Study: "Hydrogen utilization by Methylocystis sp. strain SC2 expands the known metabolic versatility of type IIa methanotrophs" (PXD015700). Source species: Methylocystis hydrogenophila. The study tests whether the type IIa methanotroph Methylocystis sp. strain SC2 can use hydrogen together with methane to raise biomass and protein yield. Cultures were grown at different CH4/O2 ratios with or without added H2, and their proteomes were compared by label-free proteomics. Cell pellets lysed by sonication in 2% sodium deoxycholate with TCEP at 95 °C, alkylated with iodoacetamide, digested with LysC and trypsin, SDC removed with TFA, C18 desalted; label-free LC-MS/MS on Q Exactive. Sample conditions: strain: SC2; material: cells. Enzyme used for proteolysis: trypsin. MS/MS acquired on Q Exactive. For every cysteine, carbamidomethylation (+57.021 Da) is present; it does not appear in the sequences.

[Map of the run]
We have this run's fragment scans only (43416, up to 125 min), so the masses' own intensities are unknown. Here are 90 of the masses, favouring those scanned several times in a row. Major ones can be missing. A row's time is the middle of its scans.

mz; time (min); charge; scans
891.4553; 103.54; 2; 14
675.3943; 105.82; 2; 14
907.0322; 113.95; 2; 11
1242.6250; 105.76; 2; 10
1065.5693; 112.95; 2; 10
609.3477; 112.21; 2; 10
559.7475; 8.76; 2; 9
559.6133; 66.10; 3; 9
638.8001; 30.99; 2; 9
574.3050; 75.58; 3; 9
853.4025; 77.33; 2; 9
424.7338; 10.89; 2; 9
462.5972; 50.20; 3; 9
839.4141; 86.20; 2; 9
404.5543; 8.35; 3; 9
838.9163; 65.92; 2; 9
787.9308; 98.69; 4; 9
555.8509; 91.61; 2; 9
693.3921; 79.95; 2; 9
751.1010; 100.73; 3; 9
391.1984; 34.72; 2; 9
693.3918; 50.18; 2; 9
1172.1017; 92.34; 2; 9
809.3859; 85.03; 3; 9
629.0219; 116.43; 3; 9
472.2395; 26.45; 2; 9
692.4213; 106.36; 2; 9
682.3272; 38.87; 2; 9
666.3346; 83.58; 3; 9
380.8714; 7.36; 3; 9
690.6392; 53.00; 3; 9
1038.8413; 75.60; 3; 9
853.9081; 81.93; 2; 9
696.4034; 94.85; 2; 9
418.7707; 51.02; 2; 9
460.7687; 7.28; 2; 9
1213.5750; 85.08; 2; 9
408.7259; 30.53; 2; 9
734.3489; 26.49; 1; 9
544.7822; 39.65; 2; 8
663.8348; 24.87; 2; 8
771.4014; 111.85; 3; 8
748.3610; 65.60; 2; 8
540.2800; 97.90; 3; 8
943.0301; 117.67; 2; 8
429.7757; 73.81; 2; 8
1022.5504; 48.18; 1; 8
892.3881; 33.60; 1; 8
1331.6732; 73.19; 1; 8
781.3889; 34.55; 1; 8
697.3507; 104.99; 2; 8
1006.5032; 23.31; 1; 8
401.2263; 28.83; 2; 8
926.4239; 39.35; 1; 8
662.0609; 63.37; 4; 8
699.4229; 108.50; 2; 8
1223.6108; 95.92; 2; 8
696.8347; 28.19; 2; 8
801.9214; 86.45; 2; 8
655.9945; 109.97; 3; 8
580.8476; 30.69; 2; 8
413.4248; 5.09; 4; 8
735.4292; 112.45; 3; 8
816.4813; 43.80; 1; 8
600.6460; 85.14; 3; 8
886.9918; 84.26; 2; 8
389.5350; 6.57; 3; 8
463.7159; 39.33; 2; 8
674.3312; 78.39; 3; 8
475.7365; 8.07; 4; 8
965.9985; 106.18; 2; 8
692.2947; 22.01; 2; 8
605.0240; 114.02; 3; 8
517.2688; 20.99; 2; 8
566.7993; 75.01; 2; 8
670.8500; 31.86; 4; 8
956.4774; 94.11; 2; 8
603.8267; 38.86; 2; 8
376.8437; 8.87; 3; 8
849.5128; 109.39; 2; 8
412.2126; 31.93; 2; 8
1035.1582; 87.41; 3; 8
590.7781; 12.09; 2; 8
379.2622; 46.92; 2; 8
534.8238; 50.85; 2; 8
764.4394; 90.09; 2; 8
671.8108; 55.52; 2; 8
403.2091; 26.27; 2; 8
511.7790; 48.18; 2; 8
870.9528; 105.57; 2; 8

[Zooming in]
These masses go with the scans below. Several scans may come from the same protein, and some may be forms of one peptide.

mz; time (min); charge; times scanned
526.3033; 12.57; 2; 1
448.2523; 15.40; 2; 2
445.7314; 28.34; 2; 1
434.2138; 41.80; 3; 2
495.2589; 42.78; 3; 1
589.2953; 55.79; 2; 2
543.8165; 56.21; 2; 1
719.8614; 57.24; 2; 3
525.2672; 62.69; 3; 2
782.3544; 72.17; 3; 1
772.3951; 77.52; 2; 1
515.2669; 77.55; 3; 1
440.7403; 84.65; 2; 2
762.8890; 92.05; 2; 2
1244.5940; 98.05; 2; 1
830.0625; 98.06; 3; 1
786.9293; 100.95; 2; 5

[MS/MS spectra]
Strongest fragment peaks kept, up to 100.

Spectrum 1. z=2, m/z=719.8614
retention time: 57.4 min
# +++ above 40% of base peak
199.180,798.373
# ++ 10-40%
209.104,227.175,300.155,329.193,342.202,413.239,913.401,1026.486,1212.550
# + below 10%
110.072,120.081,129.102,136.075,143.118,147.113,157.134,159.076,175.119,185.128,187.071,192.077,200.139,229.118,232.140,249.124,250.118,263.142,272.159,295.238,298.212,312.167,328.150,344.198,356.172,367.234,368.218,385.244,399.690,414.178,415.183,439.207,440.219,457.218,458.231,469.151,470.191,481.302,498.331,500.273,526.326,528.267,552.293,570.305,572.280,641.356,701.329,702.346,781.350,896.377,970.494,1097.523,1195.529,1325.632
Labelled peaks:
157.134 AL-CO internal
159.076 DA-CO internal
175.119 y1
185.128 AL internal
187.071 DA internal
199.180 a2
227.175 b2
229.118 ID internal
232.140 y2
300.155 IDA internal
312.167 y3-NH3
329.193 y3
342.202 b3
385.244 a4
399.690 y7 2+
413.239 b4
415.183 DALD internal
458.231 y4
470.191 PENE internal
498.331 a5
526.326 b5
572.280 y5
641.356 b6
781.350 y7-NH3
798.373 y7
896.377 y8-NH3
913.401 y8
1026.486 y9
1097.523 y10
1195.529 y11-NH3
1212.550 y11
1325.632 y12
Candidate: LIDALDPENEPGR (confidence 99%)

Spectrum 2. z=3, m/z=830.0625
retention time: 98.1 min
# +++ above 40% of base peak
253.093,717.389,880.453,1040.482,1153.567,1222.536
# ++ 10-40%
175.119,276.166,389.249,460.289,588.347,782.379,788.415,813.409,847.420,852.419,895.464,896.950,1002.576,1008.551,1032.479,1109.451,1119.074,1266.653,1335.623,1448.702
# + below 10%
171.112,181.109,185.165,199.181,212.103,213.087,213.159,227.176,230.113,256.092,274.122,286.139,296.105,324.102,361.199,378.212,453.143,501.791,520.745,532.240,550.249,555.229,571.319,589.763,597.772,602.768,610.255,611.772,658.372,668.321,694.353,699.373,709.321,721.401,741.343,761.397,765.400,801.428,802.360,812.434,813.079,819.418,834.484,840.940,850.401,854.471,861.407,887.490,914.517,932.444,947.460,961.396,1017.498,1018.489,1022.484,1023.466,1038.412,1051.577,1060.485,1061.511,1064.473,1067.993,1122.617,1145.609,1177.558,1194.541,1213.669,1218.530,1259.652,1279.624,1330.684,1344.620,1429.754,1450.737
Labelled peaks:
175.119 y1
199.181 LL-CO internal
227.176 LL internal
256.092 b3-H2O
274.122 LC internal
276.166 y2
296.105 CY-CO internal
324.102 CY internal
389.249 y3
453.143 CYE internal
460.289 y4
520.745 y8 2+
555.229 b10 2+
571.319 y5-NH3
588.347 y5
602.768 b11-H2O 2+
611.772 b11 2+
668.321 b12 2+
699.373 y6-H2O
717.389 y6
880.453 y7
1038.412 b9
1040.482 y8
1109.451 b10
1153.567 y9
1194.541 a11
1222.536 b11
1266.653 y10
1335.623 b12
1448.702 b13
Candidate: GTDFYTSHEALLLCYEQALTR (confidence 99%)

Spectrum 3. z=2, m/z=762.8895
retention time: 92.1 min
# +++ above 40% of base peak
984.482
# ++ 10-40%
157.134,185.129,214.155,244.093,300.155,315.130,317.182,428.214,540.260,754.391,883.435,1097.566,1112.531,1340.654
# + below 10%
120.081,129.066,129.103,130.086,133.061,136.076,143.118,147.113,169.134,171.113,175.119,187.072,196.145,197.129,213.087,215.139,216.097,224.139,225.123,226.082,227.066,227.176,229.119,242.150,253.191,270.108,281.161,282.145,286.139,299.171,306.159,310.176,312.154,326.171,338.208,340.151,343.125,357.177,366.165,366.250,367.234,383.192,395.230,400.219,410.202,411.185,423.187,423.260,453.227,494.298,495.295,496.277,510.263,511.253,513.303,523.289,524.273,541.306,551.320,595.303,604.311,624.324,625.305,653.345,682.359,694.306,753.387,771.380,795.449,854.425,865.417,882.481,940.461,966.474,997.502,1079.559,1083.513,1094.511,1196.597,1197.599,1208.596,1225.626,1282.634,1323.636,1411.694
Labelled peaks:
120.081 Imm-F
157.134 a2
175.119 y1
185.129 b2
187.072 AD internal
197.129 IT-H2O internal
215.139 IT internal
216.097 DQ-CO internal
244.093 DQ internal
282.145 b3-H2O
300.155 b3
306.159 y2
315.130 ADQ internal
357.177 DQI internal
400.219 a4
410.202 b4-H2O
411.185 b4-NH3
428.214 b4
453.227 y3
523.289 b5-H2O
524.273 b5-NH3
540.260 y4
604.311 y10-H2O 2+
653.345 y5
754.391 y6
854.425 b8-H2O
865.417 y7-H2O
883.435 y7
966.474 y8-H2O
984.482 y8
1079.559 y9-H2O
1097.566 y9
1208.596 y10-NH3
1225.626 y10
1323.636 y11-NH3
1340.654 y11
1411.694 y12
Candidate: LADQITETLSFMR (confidence 99%)
Another precursor seems to contribute: QLGIDDSIMGALYK/2 at m/z 762.39, with y1 147.113, b2 242.150, b3 299.171, y2 310.176, y3 423.260, y4 494.298, y5 551.320, y6 682.359, y7 795.449, y8 882.481, y9 997.502, y10 1112.531, y12 1282.634

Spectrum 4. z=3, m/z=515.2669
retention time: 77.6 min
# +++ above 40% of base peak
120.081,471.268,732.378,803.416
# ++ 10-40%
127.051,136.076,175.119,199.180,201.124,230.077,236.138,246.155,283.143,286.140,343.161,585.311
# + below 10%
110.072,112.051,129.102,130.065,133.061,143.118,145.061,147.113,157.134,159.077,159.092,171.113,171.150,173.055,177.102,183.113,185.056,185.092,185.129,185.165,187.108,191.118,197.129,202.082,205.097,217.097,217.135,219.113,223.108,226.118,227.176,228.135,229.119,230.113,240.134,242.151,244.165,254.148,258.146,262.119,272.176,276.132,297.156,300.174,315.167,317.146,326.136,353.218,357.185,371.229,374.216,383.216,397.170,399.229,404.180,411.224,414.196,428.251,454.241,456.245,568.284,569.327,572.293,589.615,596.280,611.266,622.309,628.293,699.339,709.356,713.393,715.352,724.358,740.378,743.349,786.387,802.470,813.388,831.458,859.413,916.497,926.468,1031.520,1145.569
Labelled peaks:
120.081 Imm-F
145.061 a2
157.134 LA-CO internal
173.055 b2
175.119 y1
185.129 LA internal
191.118 AF-CO internal
199.180 II-CO internal
201.124 DI-CO internal
202.082 ND-CO internal
219.113 AF internal
226.118 PQ internal
227.176 II internal
228.135 IN internal
229.119 DI internal
230.077 ND internal
236.138 y4 2+
246.155 y2
258.146 a3
262.119 FN internal
286.140 b3
297.156 PQA internal
343.161 IND internal
357.185 y3-NH3
374.216 y3
414.196 NDLA internal
454.241 y4-NH3
456.245 DIIN internal
471.268 y4
568.284 y5-NH3
585.311 y5
611.266 b6-NH3
628.293 b6
715.352 y6-NH3
732.378 y6
786.387 y7-NH3
803.416 y7
916.497 y8
1031.520 y9
1145.569 y10
Candidate: GDIINDLAFNPQAR (confidence 99%)

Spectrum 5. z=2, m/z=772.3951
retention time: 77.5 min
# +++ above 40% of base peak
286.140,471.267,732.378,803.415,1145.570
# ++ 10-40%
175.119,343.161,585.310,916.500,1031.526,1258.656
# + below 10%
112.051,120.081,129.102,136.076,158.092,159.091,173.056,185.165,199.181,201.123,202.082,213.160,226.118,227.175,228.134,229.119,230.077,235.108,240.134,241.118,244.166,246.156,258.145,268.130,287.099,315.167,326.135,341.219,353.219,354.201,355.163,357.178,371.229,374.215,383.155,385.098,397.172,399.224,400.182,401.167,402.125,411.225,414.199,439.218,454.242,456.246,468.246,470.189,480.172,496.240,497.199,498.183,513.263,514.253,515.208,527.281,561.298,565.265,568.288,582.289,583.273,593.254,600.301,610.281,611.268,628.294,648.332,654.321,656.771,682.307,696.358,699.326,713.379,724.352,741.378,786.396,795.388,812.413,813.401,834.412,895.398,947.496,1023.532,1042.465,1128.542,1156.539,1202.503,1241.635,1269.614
The same neutral mass as scan 4, at another charge and at about the same time. Shared peaks include scan 4's y3, y4, y5, y6, y7, y8, y9 and y10.
Labelled peaks:
120.081 Imm-F
158.092 y1-NH3
173.056 b2
175.119 y1
199.181 II-CO internal
201.123 DI-CO internal
202.082 ND-CO internal
226.118 PQ internal
227.175 II internal
228.134 IN internal
229.119 DI internal
230.077 ND internal
246.156 y2
258.145 a3
268.130 b3-H2O
286.140 b3
341.219 IIN internal
343.161 IND internal
371.229 a4
374.215 y3
399.224 b4
414.199 NDLA internal
454.242 y4-NH3
456.246 DIIN internal
471.267 y4
496.240 b5-NH3
513.263 b5
568.288 y5-NH3
585.310 y5
600.301 a6
610.281 b6-H2O
611.268 b6-NH3
628.294 b6
713.379 a7
724.352 b7-NH3
732.378 y6
741.378 b7
786.396 y7-NH3
795.388 b8-NH3
803.415 y7
812.413 b8
916.500 y8
1031.526 y9
1128.542 y10-NH3
1145.570 y10
1241.635 y11-NH3
1258.656 y11
Candidate: GDIINDLAFNPQAR (confidence 99%)

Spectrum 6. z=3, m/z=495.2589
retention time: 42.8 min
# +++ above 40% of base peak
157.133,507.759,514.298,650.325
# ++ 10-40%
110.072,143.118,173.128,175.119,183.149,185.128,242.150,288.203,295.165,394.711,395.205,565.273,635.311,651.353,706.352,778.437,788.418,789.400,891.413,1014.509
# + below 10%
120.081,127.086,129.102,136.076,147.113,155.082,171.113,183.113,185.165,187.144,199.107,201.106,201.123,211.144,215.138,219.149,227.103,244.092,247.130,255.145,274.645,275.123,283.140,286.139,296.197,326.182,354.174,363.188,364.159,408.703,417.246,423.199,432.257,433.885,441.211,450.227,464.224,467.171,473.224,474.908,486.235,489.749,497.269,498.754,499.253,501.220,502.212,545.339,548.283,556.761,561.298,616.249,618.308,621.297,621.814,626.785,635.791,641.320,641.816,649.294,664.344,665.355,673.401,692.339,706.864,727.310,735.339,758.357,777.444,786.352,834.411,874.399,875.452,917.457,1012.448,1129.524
Labelled peaks:
110.072 Imm-H
143.118 IG-CO internal
157.133 a2
171.113 IG internal
175.119 y1
185.128 b2
199.107 PE-CO internal
227.103 PE internal
242.150 b3
247.130 HH-CO internal
275.123 HH internal
286.139 GLD internal
288.203 y2
326.182 y5 2+
364.159 PEH internal
394.711 y6 2+
417.246 y3
433.885 y11 3+
450.227 y7-H2O 2+
497.269 y4-NH3
498.754 y8-H2O 2+
499.253 y8-H2O 2+ iso1
501.220 PEHH internal
507.759 y8 2+
514.298 y4
556.761 y9-NH3 2+
565.273 y9 2+
621.814 y10 2+
641.320 y11-H2O 2+
641.816 y11-NH3 2+
650.325 y11 2+
651.353 y5
706.864 y12 2+
727.310 PEHHPE internal
788.418 y6
917.457 y7
1014.509 y8
Candidate: AIGLDPEHHPELR (confidence 99%)

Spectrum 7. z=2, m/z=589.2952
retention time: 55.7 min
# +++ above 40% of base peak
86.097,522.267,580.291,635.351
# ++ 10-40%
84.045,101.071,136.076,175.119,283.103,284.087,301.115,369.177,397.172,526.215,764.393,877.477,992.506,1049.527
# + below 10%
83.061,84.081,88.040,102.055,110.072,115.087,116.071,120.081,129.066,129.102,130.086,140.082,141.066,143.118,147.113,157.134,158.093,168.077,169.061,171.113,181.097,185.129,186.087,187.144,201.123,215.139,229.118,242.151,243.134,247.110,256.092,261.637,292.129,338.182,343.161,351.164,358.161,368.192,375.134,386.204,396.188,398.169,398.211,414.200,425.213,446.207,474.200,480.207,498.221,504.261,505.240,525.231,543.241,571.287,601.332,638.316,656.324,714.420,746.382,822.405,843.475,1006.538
Labelled peaks:
84.045 Imm-E-H2O
86.097 Imm-L/I
88.040 Imm-D
101.071 a1
102.055 Imm-E
136.076 Imm-Y
158.093 a2
168.077 b2-H2O
169.061 b2-NH3
175.119 y1
186.087 b2
201.123 DL-CO internal
215.139 LE-CO internal
229.118 DL internal
243.134 LE internal
283.103 b3-H2O
284.087 b3-NH3
301.115 b3
338.182 y2
358.161 DLE internal
386.204 a4
396.188 b4-H2O
397.172 b4-NH3
414.200 b4
425.213 y3
504.261 y4-H2O
505.240 y4-NH3
522.267 y4
525.231 b5-H2O
526.215 b5-NH3
543.241 b5
580.291 precursor-H2O 2+
635.351 y5
638.316 b6-H2O
656.324 b6
746.382 y6-H2O
764.393 y6
822.405 b8-H2O
877.477 y7
992.506 y8
1049.527 y9
Candidate: QGDLELPSYR (confidence 99%)

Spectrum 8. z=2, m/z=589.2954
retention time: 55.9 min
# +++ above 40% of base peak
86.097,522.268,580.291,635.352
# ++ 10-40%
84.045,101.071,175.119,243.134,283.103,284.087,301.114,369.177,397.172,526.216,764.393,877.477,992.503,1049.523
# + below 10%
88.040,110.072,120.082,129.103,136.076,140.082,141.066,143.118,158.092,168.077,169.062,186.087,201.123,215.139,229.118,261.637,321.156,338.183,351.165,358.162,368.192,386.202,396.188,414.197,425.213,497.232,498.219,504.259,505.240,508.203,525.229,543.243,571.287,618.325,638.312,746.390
The same precursor as scan 7 and at about the same time. Shared peaks include that scan's y2, y3, y4, y5, y6, y7, y8 and y9.
Labelled peaks:
84.045 Imm-E-H2O
86.097 Imm-L/I
88.040 Imm-D
101.071 a1
136.076 Imm-Y
158.092 a2
168.077 b2-H2O
169.062 b2-NH3
175.119 y1
186.087 b2
201.123 DL-CO internal
215.139 LE-CO internal
229.118 DL internal
243.134 LE internal
283.103 b3-H2O
284.087 b3-NH3
301.114 b3
321.156 y2-NH3
338.183 y2
358.162 DLE internal
386.202 a4
396.188 b4-H2O
397.172 b4-NH3
414.197 b4
425.213 y3
504.259 y4-H2O
505.240 y4-NH3
522.268 y4
525.229 b5-H2O
526.216 b5-NH3
543.243 b5
580.291 precursor-H2O 2+
618.325 y5-NH3
635.352 y5
638.312 b6-H2O
746.390 y6-H2O
764.393 y6
877.477 y7
992.503 y8
1049.523 y9
Candidate: QGDLELPSYR (confidence 99%)

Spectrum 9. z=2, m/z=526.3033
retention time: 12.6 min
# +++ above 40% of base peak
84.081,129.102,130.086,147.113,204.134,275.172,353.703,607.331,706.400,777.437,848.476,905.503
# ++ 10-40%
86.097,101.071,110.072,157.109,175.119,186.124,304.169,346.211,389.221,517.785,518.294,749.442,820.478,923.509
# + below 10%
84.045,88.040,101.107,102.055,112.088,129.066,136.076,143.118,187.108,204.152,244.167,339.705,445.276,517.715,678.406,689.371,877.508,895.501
Labelled peaks:
84.045 Imm-E-H2O
84.081 Imm-K-NH3
86.097 Imm-L/I
101.071 AG-CO internal
101.107 Imm-K
102.055 Imm-E
110.072 Imm-H
112.088 Imm-R-NH3
129.066 AG internal
129.102 y1-H2O
130.086 y1-NH3
147.113 y1
186.124 y2-H2O
187.108 y2-NH3
204.134 y2
275.172 y3
304.169 b5 2+
346.211 y4
353.703 b6 2+
389.221 b7 2+
445.276 y5
607.331 b5
678.406 a6
689.371 b6-NH3
706.400 b6
749.442 a7
777.437 b7
820.478 a8
848.476 b8
895.501 y9
905.503 b9
Candidate: RHLAEVAAGK (confidence 99%)

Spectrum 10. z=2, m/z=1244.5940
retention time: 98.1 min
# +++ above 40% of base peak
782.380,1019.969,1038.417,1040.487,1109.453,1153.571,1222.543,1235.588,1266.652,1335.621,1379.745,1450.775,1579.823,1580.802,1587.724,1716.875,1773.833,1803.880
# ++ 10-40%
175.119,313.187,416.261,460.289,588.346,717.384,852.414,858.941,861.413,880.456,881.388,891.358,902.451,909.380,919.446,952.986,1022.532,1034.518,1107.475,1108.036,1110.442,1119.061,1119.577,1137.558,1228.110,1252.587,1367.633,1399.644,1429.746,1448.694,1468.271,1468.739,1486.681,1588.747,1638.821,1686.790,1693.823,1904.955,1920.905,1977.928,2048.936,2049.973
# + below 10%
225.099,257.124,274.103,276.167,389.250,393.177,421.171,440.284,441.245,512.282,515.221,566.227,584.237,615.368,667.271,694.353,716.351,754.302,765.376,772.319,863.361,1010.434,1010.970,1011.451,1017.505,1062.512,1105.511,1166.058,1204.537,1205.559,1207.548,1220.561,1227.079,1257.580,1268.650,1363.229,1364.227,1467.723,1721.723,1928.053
The same neutral mass as scan 2, in a different charge state and at about the same time. The peaks in common include scan 2's y3, y4, y5, y6, y7, y8, y9 and y10.
Labelled peaks:
175.119 y1
225.099 SH internal
274.103 b3
276.167 y2
313.187 QAL internal
389.250 y3
393.177 a4
421.171 b4
460.289 y4
566.227 b5-H2O
584.237 b5
588.346 y5
667.271 b6-H2O
717.384 y6
754.302 b7-H2O
772.319 b7
858.941 y14 2+
880.456 y7
891.358 b8-H2O
902.451 y15 2+
909.380 b8
952.986 y16 2+
1034.518 y17 2+
1038.417 b9
1040.487 y8
1108.036 y18 2+
1109.453 b10
1153.571 y9
1204.537 b11-H2O
1222.543 b11
1235.588 precursor-H2O 2+
1266.652 y10
1335.621 b12
1379.745 y11
1448.694 b13
1450.775 y12
1579.823 y13
1716.875 y14
1803.880 y15
1904.955 y16
2049.973 y17-H2O
Candidate: GTDFYTSHEALLLCYEQALTR (confidence 99%)

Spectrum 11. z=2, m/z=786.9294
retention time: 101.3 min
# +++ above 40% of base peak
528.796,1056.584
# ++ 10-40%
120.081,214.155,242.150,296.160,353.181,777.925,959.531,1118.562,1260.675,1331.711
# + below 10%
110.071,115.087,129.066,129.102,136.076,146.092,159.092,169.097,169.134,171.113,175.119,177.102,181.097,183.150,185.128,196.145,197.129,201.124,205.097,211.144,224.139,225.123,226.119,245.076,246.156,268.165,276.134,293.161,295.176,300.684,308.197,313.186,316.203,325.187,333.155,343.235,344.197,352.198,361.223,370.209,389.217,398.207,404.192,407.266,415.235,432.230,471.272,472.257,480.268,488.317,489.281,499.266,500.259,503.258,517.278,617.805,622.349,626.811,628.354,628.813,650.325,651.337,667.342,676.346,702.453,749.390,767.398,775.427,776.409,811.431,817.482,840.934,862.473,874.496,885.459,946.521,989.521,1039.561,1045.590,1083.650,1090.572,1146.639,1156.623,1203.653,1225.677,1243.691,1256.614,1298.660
Labelled peaks:
120.081 Imm-F
129.066 AG internal
175.119 y1
177.102 GF-CO internal
183.150 PL-CO internal
185.128 LA internal
205.097 GF internal
211.144 PL internal
214.155 a2
224.139 b2-H2O
225.123 b2-NH3
242.150 b2
246.156 y2
276.134 AGF internal
295.176 b3-H2O
296.160 b3-NH3
308.197 PPL internal
313.186 b3
352.198 b4-H2O
353.181 b4-NH3
370.209 b4
389.217 LAGF internal
407.266 PPLV internal
480.268 y9 2+
489.281 a5
499.266 b5-H2O
503.258 y5
517.278 b5
528.796 y10 2+
650.325 y6
749.390 y7
777.925 precursor-H2O 2+
862.473 y8
959.531 y9
1039.561 y10-NH3
1056.584 y10
1203.653 y11
1260.675 y12
1331.711 y13
Candidate: QLAGFPPLVFAGEAR (confidence 99%)
Another precursor seems to contribute: RFQPVFVDEPTVEDTISILR/3 at m/z 787.75, with y4 488.317, b5 628.354, y6 702.453, b6 775.427, y7 817.482, b7 874.496, y8 946.521, b8 989.521, y9 1045.590, b9 1118.562, y10 1146.639, y11 1243.691

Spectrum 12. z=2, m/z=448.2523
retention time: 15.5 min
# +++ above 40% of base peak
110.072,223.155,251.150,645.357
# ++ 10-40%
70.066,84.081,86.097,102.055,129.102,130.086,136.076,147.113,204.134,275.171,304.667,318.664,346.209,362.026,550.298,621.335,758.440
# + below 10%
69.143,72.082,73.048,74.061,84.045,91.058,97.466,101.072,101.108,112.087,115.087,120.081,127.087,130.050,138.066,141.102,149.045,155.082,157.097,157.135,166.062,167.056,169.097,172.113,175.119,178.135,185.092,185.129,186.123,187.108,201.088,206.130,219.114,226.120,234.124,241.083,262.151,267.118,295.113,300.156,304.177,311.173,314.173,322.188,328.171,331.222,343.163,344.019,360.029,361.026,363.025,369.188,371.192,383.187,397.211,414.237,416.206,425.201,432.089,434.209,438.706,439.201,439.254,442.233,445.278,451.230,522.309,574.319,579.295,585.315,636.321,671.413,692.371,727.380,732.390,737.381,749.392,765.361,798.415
Compared with scan 9, this peptide measures about 156.10 Da lighter. Recurring here: scan 9's y1, y2, y3, y4 and y5. Shifted by that mass, divided by the ion's charge: scan 9's b5 to 451.230 (b4 here), b5 2+ to 226.120 (b4 2+ here), b6 to 550.298 (b5 here), b7 to 621.335 (b6 here), b7 2+ to 311.173 (b6 2+ here).
Labelled peaks:
72.082 Imm-V
84.045 Imm-E-H2O
84.081 Imm-K-NH3
86.097 Imm-L/I
101.108 Imm-K
102.055 Imm-E
110.072 Imm-H
129.102 y1-H2O
130.086 y1-NH3
147.113 y1
157.135 LA-CO internal
185.129 LA internal
186.123 y2-H2O
187.108 y2-NH3
201.088 AE internal
204.134 y2
223.155 a2
226.120 b4 2+
251.150 b2
275.171 y3
300.156 AEV internal
304.177 b3-H2O
311.173 b6 2+
314.173 y7-H2O 2+
322.188 b3
346.209 y4
371.192 AEVA internal
445.278 y5
451.230 b4
550.298 b5
574.319 y6
621.335 b6
645.357 y7
692.371 b7
749.392 b8
758.440 y8
Candidate: HLAEVAAGK (confidence 99%)

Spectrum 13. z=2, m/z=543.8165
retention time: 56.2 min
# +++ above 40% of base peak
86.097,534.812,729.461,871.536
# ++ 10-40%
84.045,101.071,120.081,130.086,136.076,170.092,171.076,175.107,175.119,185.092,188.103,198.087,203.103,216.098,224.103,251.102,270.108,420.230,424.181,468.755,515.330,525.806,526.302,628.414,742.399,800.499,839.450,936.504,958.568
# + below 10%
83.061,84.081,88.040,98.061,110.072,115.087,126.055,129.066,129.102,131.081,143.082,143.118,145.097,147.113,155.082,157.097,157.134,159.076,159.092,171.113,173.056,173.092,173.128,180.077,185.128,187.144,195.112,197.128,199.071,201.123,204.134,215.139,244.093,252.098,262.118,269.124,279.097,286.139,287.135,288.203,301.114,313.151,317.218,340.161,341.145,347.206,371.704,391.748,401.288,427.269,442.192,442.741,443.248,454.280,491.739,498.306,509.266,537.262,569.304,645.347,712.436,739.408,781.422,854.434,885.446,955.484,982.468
Labelled peaks:
84.045 Imm-Q-NH3
86.097 Imm-L/I
101.071 a1
115.087 AA-CO internal
131.081 SA-CO internal
143.082 AA internal
145.097 AT-CO internal
155.082 AT-H2O internal
159.076 SA internal
173.092 AT internal
175.119 y1
187.144 TL-CO internal
188.103 a2
197.128 TL-H2O internal
198.087 b2-H2O
199.071 b2-NH3
215.139 TL internal
216.098 b2
269.124 b3-H2O
270.108 b3-NH3
287.135 b3
288.203 y2
340.161 b4-H2O
341.145 b4-NH3
391.748 y7-H2O 2+
401.288 y3
427.269 y8-H2O 2+
442.192 b5-NH3
498.306 y4-NH3
515.330 y4
534.812 precursor-H2O 2+
628.414 y5
712.436 y6-NH3
729.461 y6
781.422 b8-H2O
800.499 y7
871.536 y8
958.568 y9
Candidate: QSAATLNLIR (confidence 99%)
Another precursor seems to contribute: DYGDQLPPPGLYHR/3 at m/z 543.27, with b2 279.097, y5 645.347, y6 742.399, y7 839.450, y8 936.504

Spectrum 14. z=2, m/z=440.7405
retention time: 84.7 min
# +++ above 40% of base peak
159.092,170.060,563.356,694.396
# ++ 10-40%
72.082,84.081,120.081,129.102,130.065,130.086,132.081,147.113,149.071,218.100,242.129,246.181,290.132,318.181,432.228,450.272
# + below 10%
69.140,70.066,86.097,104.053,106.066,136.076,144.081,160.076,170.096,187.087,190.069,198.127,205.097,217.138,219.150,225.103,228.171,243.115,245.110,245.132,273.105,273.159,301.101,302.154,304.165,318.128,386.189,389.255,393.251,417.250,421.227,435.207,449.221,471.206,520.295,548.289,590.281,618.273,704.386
Labelled peaks:
72.082 Imm-V
84.081 Imm-K-NH3
86.097 Imm-L/I
104.053 Imm-M
120.081 Imm-F
129.102 y1-H2O
130.086 y1-NH3
147.113 y1
159.092 Imm-W
205.097 GF internal
217.138 ML-CO internal
228.171 y2-H2O
245.132 ML internal
246.181 y2
290.132 a2
302.154 MLG internal
304.165 GFV internal
318.128 b2
318.181 LGF internal
393.251 y3
417.250 LGFV internal
432.228 precursor-NH3 2+
449.221 MLGF internal
450.272 y4
563.356 y5
694.396 y6
Candidate: WMLGFVK (confidence 99%)

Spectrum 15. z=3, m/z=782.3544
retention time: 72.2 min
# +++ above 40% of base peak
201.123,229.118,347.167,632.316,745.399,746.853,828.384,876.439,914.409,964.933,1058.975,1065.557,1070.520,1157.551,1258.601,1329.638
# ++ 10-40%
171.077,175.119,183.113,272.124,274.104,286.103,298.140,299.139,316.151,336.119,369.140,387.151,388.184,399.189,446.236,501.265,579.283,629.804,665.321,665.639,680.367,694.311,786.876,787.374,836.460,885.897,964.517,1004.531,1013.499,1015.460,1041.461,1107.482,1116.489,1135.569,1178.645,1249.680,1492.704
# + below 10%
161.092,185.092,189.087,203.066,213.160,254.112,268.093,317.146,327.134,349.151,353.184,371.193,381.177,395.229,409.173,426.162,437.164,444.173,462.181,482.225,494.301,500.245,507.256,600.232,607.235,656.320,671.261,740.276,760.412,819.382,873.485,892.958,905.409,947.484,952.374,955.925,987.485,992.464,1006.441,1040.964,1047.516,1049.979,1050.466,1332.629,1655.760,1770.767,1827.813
Labelled peaks:
161.092 ST-CO internal
171.077 ST-H2O internal
175.119 y1
189.087 ST internal
201.123 a2
203.066 DS internal
229.118 b2
272.124 VGD internal
274.104 TGD internal
298.140 b3-H2O
299.139 YY-CO internal
316.151 b3
317.146 ATSG internal
327.134 YY internal
336.119 GDY internal
347.167 y3
399.189 b4-H2O
437.164 TGDY internal
446.236 y4
507.256 y8 2+
579.283 y10 2+
629.804 y11 2+
632.316 y5
656.320 y12-H2O 2+
665.321 y12 2+
745.399 y6
746.853 y13 2+
819.382 y14-H2O 2+
828.384 y14 2+
876.439 y7
885.897 y15 2+
905.409 y16-H2O 2+
914.409 y16 2+
955.925 y17-H2O 2+
964.933 y17 2+
1013.499 y8
1015.460 y18 2+
1050.466 y19-NH3 2+
1058.975 y19 2+
1070.520 y9
1107.482 y20-H2O 2+
1116.489 y20 2+
1157.551 y10
1258.601 y11
1329.638 y12
1492.704 y13
1655.760 y14
1827.813 y16
Candidate: IDSTTGDYYATSGHMLWVGDR (confidence 99%)

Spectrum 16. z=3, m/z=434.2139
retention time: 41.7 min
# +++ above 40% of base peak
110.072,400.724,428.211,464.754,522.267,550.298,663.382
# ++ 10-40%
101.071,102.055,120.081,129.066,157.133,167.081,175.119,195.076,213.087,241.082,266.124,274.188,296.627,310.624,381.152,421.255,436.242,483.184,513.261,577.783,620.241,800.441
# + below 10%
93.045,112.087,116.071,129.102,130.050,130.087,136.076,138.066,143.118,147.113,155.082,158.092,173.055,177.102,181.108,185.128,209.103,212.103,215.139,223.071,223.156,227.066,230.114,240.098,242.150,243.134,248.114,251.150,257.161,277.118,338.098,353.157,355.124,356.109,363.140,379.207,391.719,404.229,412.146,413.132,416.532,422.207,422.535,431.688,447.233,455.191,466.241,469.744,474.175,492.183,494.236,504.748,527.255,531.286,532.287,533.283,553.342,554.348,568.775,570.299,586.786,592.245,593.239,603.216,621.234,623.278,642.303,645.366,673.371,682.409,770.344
Labelled peaks:
101.071 a1
102.055 Imm-E
110.072 Imm-H
112.087 Imm-R-NH3
120.081 Imm-F
129.066 GA internal
158.092 y1-NH3
173.055 DG internal
175.119 y1
181.108 AH-CO internal
209.103 AH internal
215.139 IE-CO internal
223.156 HI-CO internal
230.114 a2
240.098 b2-H2O
241.082 b2-NH3
243.134 IE internal
251.150 HI internal
257.161 y2-NH3
266.124 GAH internal
274.188 y2
277.118 EF internal
310.624 b6-H2O 2+
355.124 b3-H2O
356.109 b3-NH3
379.207 GAHI internal
381.152 DGAH internal
391.719 y6-H2O 2+
400.724 y6 2+
404.229 y3-NH3
412.146 b4-H2O
413.132 b4-NH3
421.255 y3
428.211 precursor-H2O 3+
431.688 b8-H2O 2+
436.242 y7 2+
464.754 y8 2+
483.184 b5-H2O
513.261 y9-H2O 2+
522.267 y9 2+
532.287 y4-H2O
550.298 y4
577.783 y10-H2O 2+
586.786 y10 2+
620.241 b6-H2O
645.366 y5-H2O
663.382 y5
800.441 y6
Candidate: QEDGAHIEFVR (confidence 99%)

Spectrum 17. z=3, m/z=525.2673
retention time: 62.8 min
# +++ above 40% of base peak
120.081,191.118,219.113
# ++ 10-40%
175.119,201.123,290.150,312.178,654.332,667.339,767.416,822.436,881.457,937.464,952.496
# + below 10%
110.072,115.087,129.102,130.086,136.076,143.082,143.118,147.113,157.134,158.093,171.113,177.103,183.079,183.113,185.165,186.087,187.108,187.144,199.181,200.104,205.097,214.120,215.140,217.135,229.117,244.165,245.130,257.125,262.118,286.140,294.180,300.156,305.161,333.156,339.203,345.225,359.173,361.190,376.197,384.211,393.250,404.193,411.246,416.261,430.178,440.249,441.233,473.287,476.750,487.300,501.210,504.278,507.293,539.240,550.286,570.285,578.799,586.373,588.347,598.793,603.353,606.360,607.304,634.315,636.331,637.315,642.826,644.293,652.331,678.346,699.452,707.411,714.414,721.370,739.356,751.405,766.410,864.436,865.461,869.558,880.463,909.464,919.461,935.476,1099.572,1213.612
Labelled peaks:
110.072 Imm-H
115.087 AA-CO internal
120.081 Imm-F
143.082 AA internal
158.093 y1-NH3
175.119 y1
177.103 GF-CO internal
186.087 AN internal
191.118 a2
200.104 AAG internal
205.097 GF internal
214.120 NV internal
219.113 b2
257.125 AAGG internal
262.118 GGF internal
290.150 b3
312.178 y2
333.156 FAN internal
361.190 b4
384.211 y6 2+
411.246 y3
441.233 y7 2+
476.750 y8 2+
550.286 y9 2+
570.285 y10-NH3 2+
578.799 y10 2+
598.793 y11-NH3 2+
607.304 y11 2+
634.315 y12-NH3 2+
642.826 y12 2+
654.332 y5
678.346 y13 2+
767.416 y6
864.436 y7-NH3
881.457 y7
935.476 y8-NH3
952.496 y8
1099.572 y9
1213.612 y11
Candidate: AFAAGGFANLENVHR (confidence 99%)

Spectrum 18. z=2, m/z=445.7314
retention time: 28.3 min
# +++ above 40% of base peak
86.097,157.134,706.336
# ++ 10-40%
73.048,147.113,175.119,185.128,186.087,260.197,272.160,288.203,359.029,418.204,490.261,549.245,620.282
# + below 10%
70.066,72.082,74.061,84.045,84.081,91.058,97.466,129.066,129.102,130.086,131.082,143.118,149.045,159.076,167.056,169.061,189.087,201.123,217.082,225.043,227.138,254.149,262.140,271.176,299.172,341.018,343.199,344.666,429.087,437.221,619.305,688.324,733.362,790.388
Labelled peaks:
84.045 Imm-E-H2O
86.097 Imm-L/I
157.134 a2
175.119 y1
185.128 b2
189.087 SE-CO internal
201.123 IS internal
217.082 SE internal
254.149 b3-H2O
271.176 y2-NH3
272.160 b3
288.203 y2
344.666 y6-H2O 2+
437.221 precursor-NH3 2+
490.261 y4
619.305 y5
688.324 y6-H2O
706.336 y6
Candidate: AISESDLR (confidence 85%); alternatively another sequence or form (confidence 15%)
Another precursor seems to contribute: TGLAMGADR/2 at m/z 446.22, with b2 159.076, b4 343.199, y4 418.204, y5 549.245, y6 620.282, y7 733.362, y8 790.388

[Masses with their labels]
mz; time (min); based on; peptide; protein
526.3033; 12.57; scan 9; RHLAEVAAGK; Phospho-2-dehydro-3-deoxyheptonate aldolase (A0ABX6EIY4)
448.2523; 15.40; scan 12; HLAEVAAGK; Phospho-2-dehydro-3-deoxyheptonate aldolase (A0ABX6EIY4)
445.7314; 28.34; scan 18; AISESDLR; Phospho-2-dehydro-3-deoxyheptonate aldolase (A0ABX6EIY4)
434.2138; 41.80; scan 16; QEDGAHIEFVR; Phospho-2-dehydro-3-deoxyheptonate aldolase (A0ABX6EIY4)
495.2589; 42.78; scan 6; AIGLDPEHHPELR; Phospho-2-dehydro-3-deoxyheptonate aldolase (A0ABX6EIY4)
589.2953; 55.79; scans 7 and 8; QGDLELPSYR; Phospho-2-dehydro-3-deoxyheptonate aldolase (A0ABX6EIY4)
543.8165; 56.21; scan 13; QSAATLNLIR; Phospho-2-dehydro-3-deoxyheptonate aldolase (A0ABX6EIY4)
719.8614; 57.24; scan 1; LIDALDPENEPGR; Phospho-2-dehydro-3-deoxyheptonate aldolase (A0ABX6EIY4)
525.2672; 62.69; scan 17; AFAAGGFANLENVHR; Phospho-2-dehydro-3-deoxyheptonate aldolase (A0ABX6EIY4)
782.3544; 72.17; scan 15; IDSTTGDYYATSGHMLWVGDR; Phospho-2-dehydro-3-deoxyheptonate aldolase (A0ABX6EIY4)
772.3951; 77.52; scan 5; GDIINDLAFNPQAR; Phospho-2-dehydro-3-deoxyheptonate aldolase (A0ABX6EIY4)
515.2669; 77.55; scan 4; GDIINDLAFNPQAR; Phospho-2-dehydro-3-deoxyheptonate aldolase (A0ABX6EIY4)
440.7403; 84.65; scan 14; WMLGFVK; Phospho-2-dehydro-3-deoxyheptonate aldolase (A0ABX6EIY4)
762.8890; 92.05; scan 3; LADQITETLSFMR; Phospho-2-dehydro-3-deoxyheptonate aldolase (A0ABX6EIY4)
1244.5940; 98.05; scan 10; GTDFYTSHEALLLCYEQALTR; Phospho-2-dehydro-3-deoxyheptonate aldolase (A0ABX6EIY4)
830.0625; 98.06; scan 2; GTDFYTSHEALLLCYEQALTR; Phospho-2-dehydro-3-deoxyheptonate aldolase (A0ABX6EIY4)
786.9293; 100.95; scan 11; QLAGFPPLVFAGEAR; Phospho-2-dehydro-3-deoxyheptonate aldolase (A0ABX6EIY4)

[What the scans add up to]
- Scans 1, 2, 3, 4, 5, 6, 7, 8, 9, 10, 11, 12, 13, 14, 15, 16, 17 and 18: 15 peptides of Phospho-2-dehydro-3-deoxyheptonate aldolase (F7D13_11650, A0ABX6EIY4, Methylocystis rosea). These scans cover residues 32-46, 50-59, 123-146, 159-190, 201-268, 271-281, 303-315 and 409-416 of its 459 residues.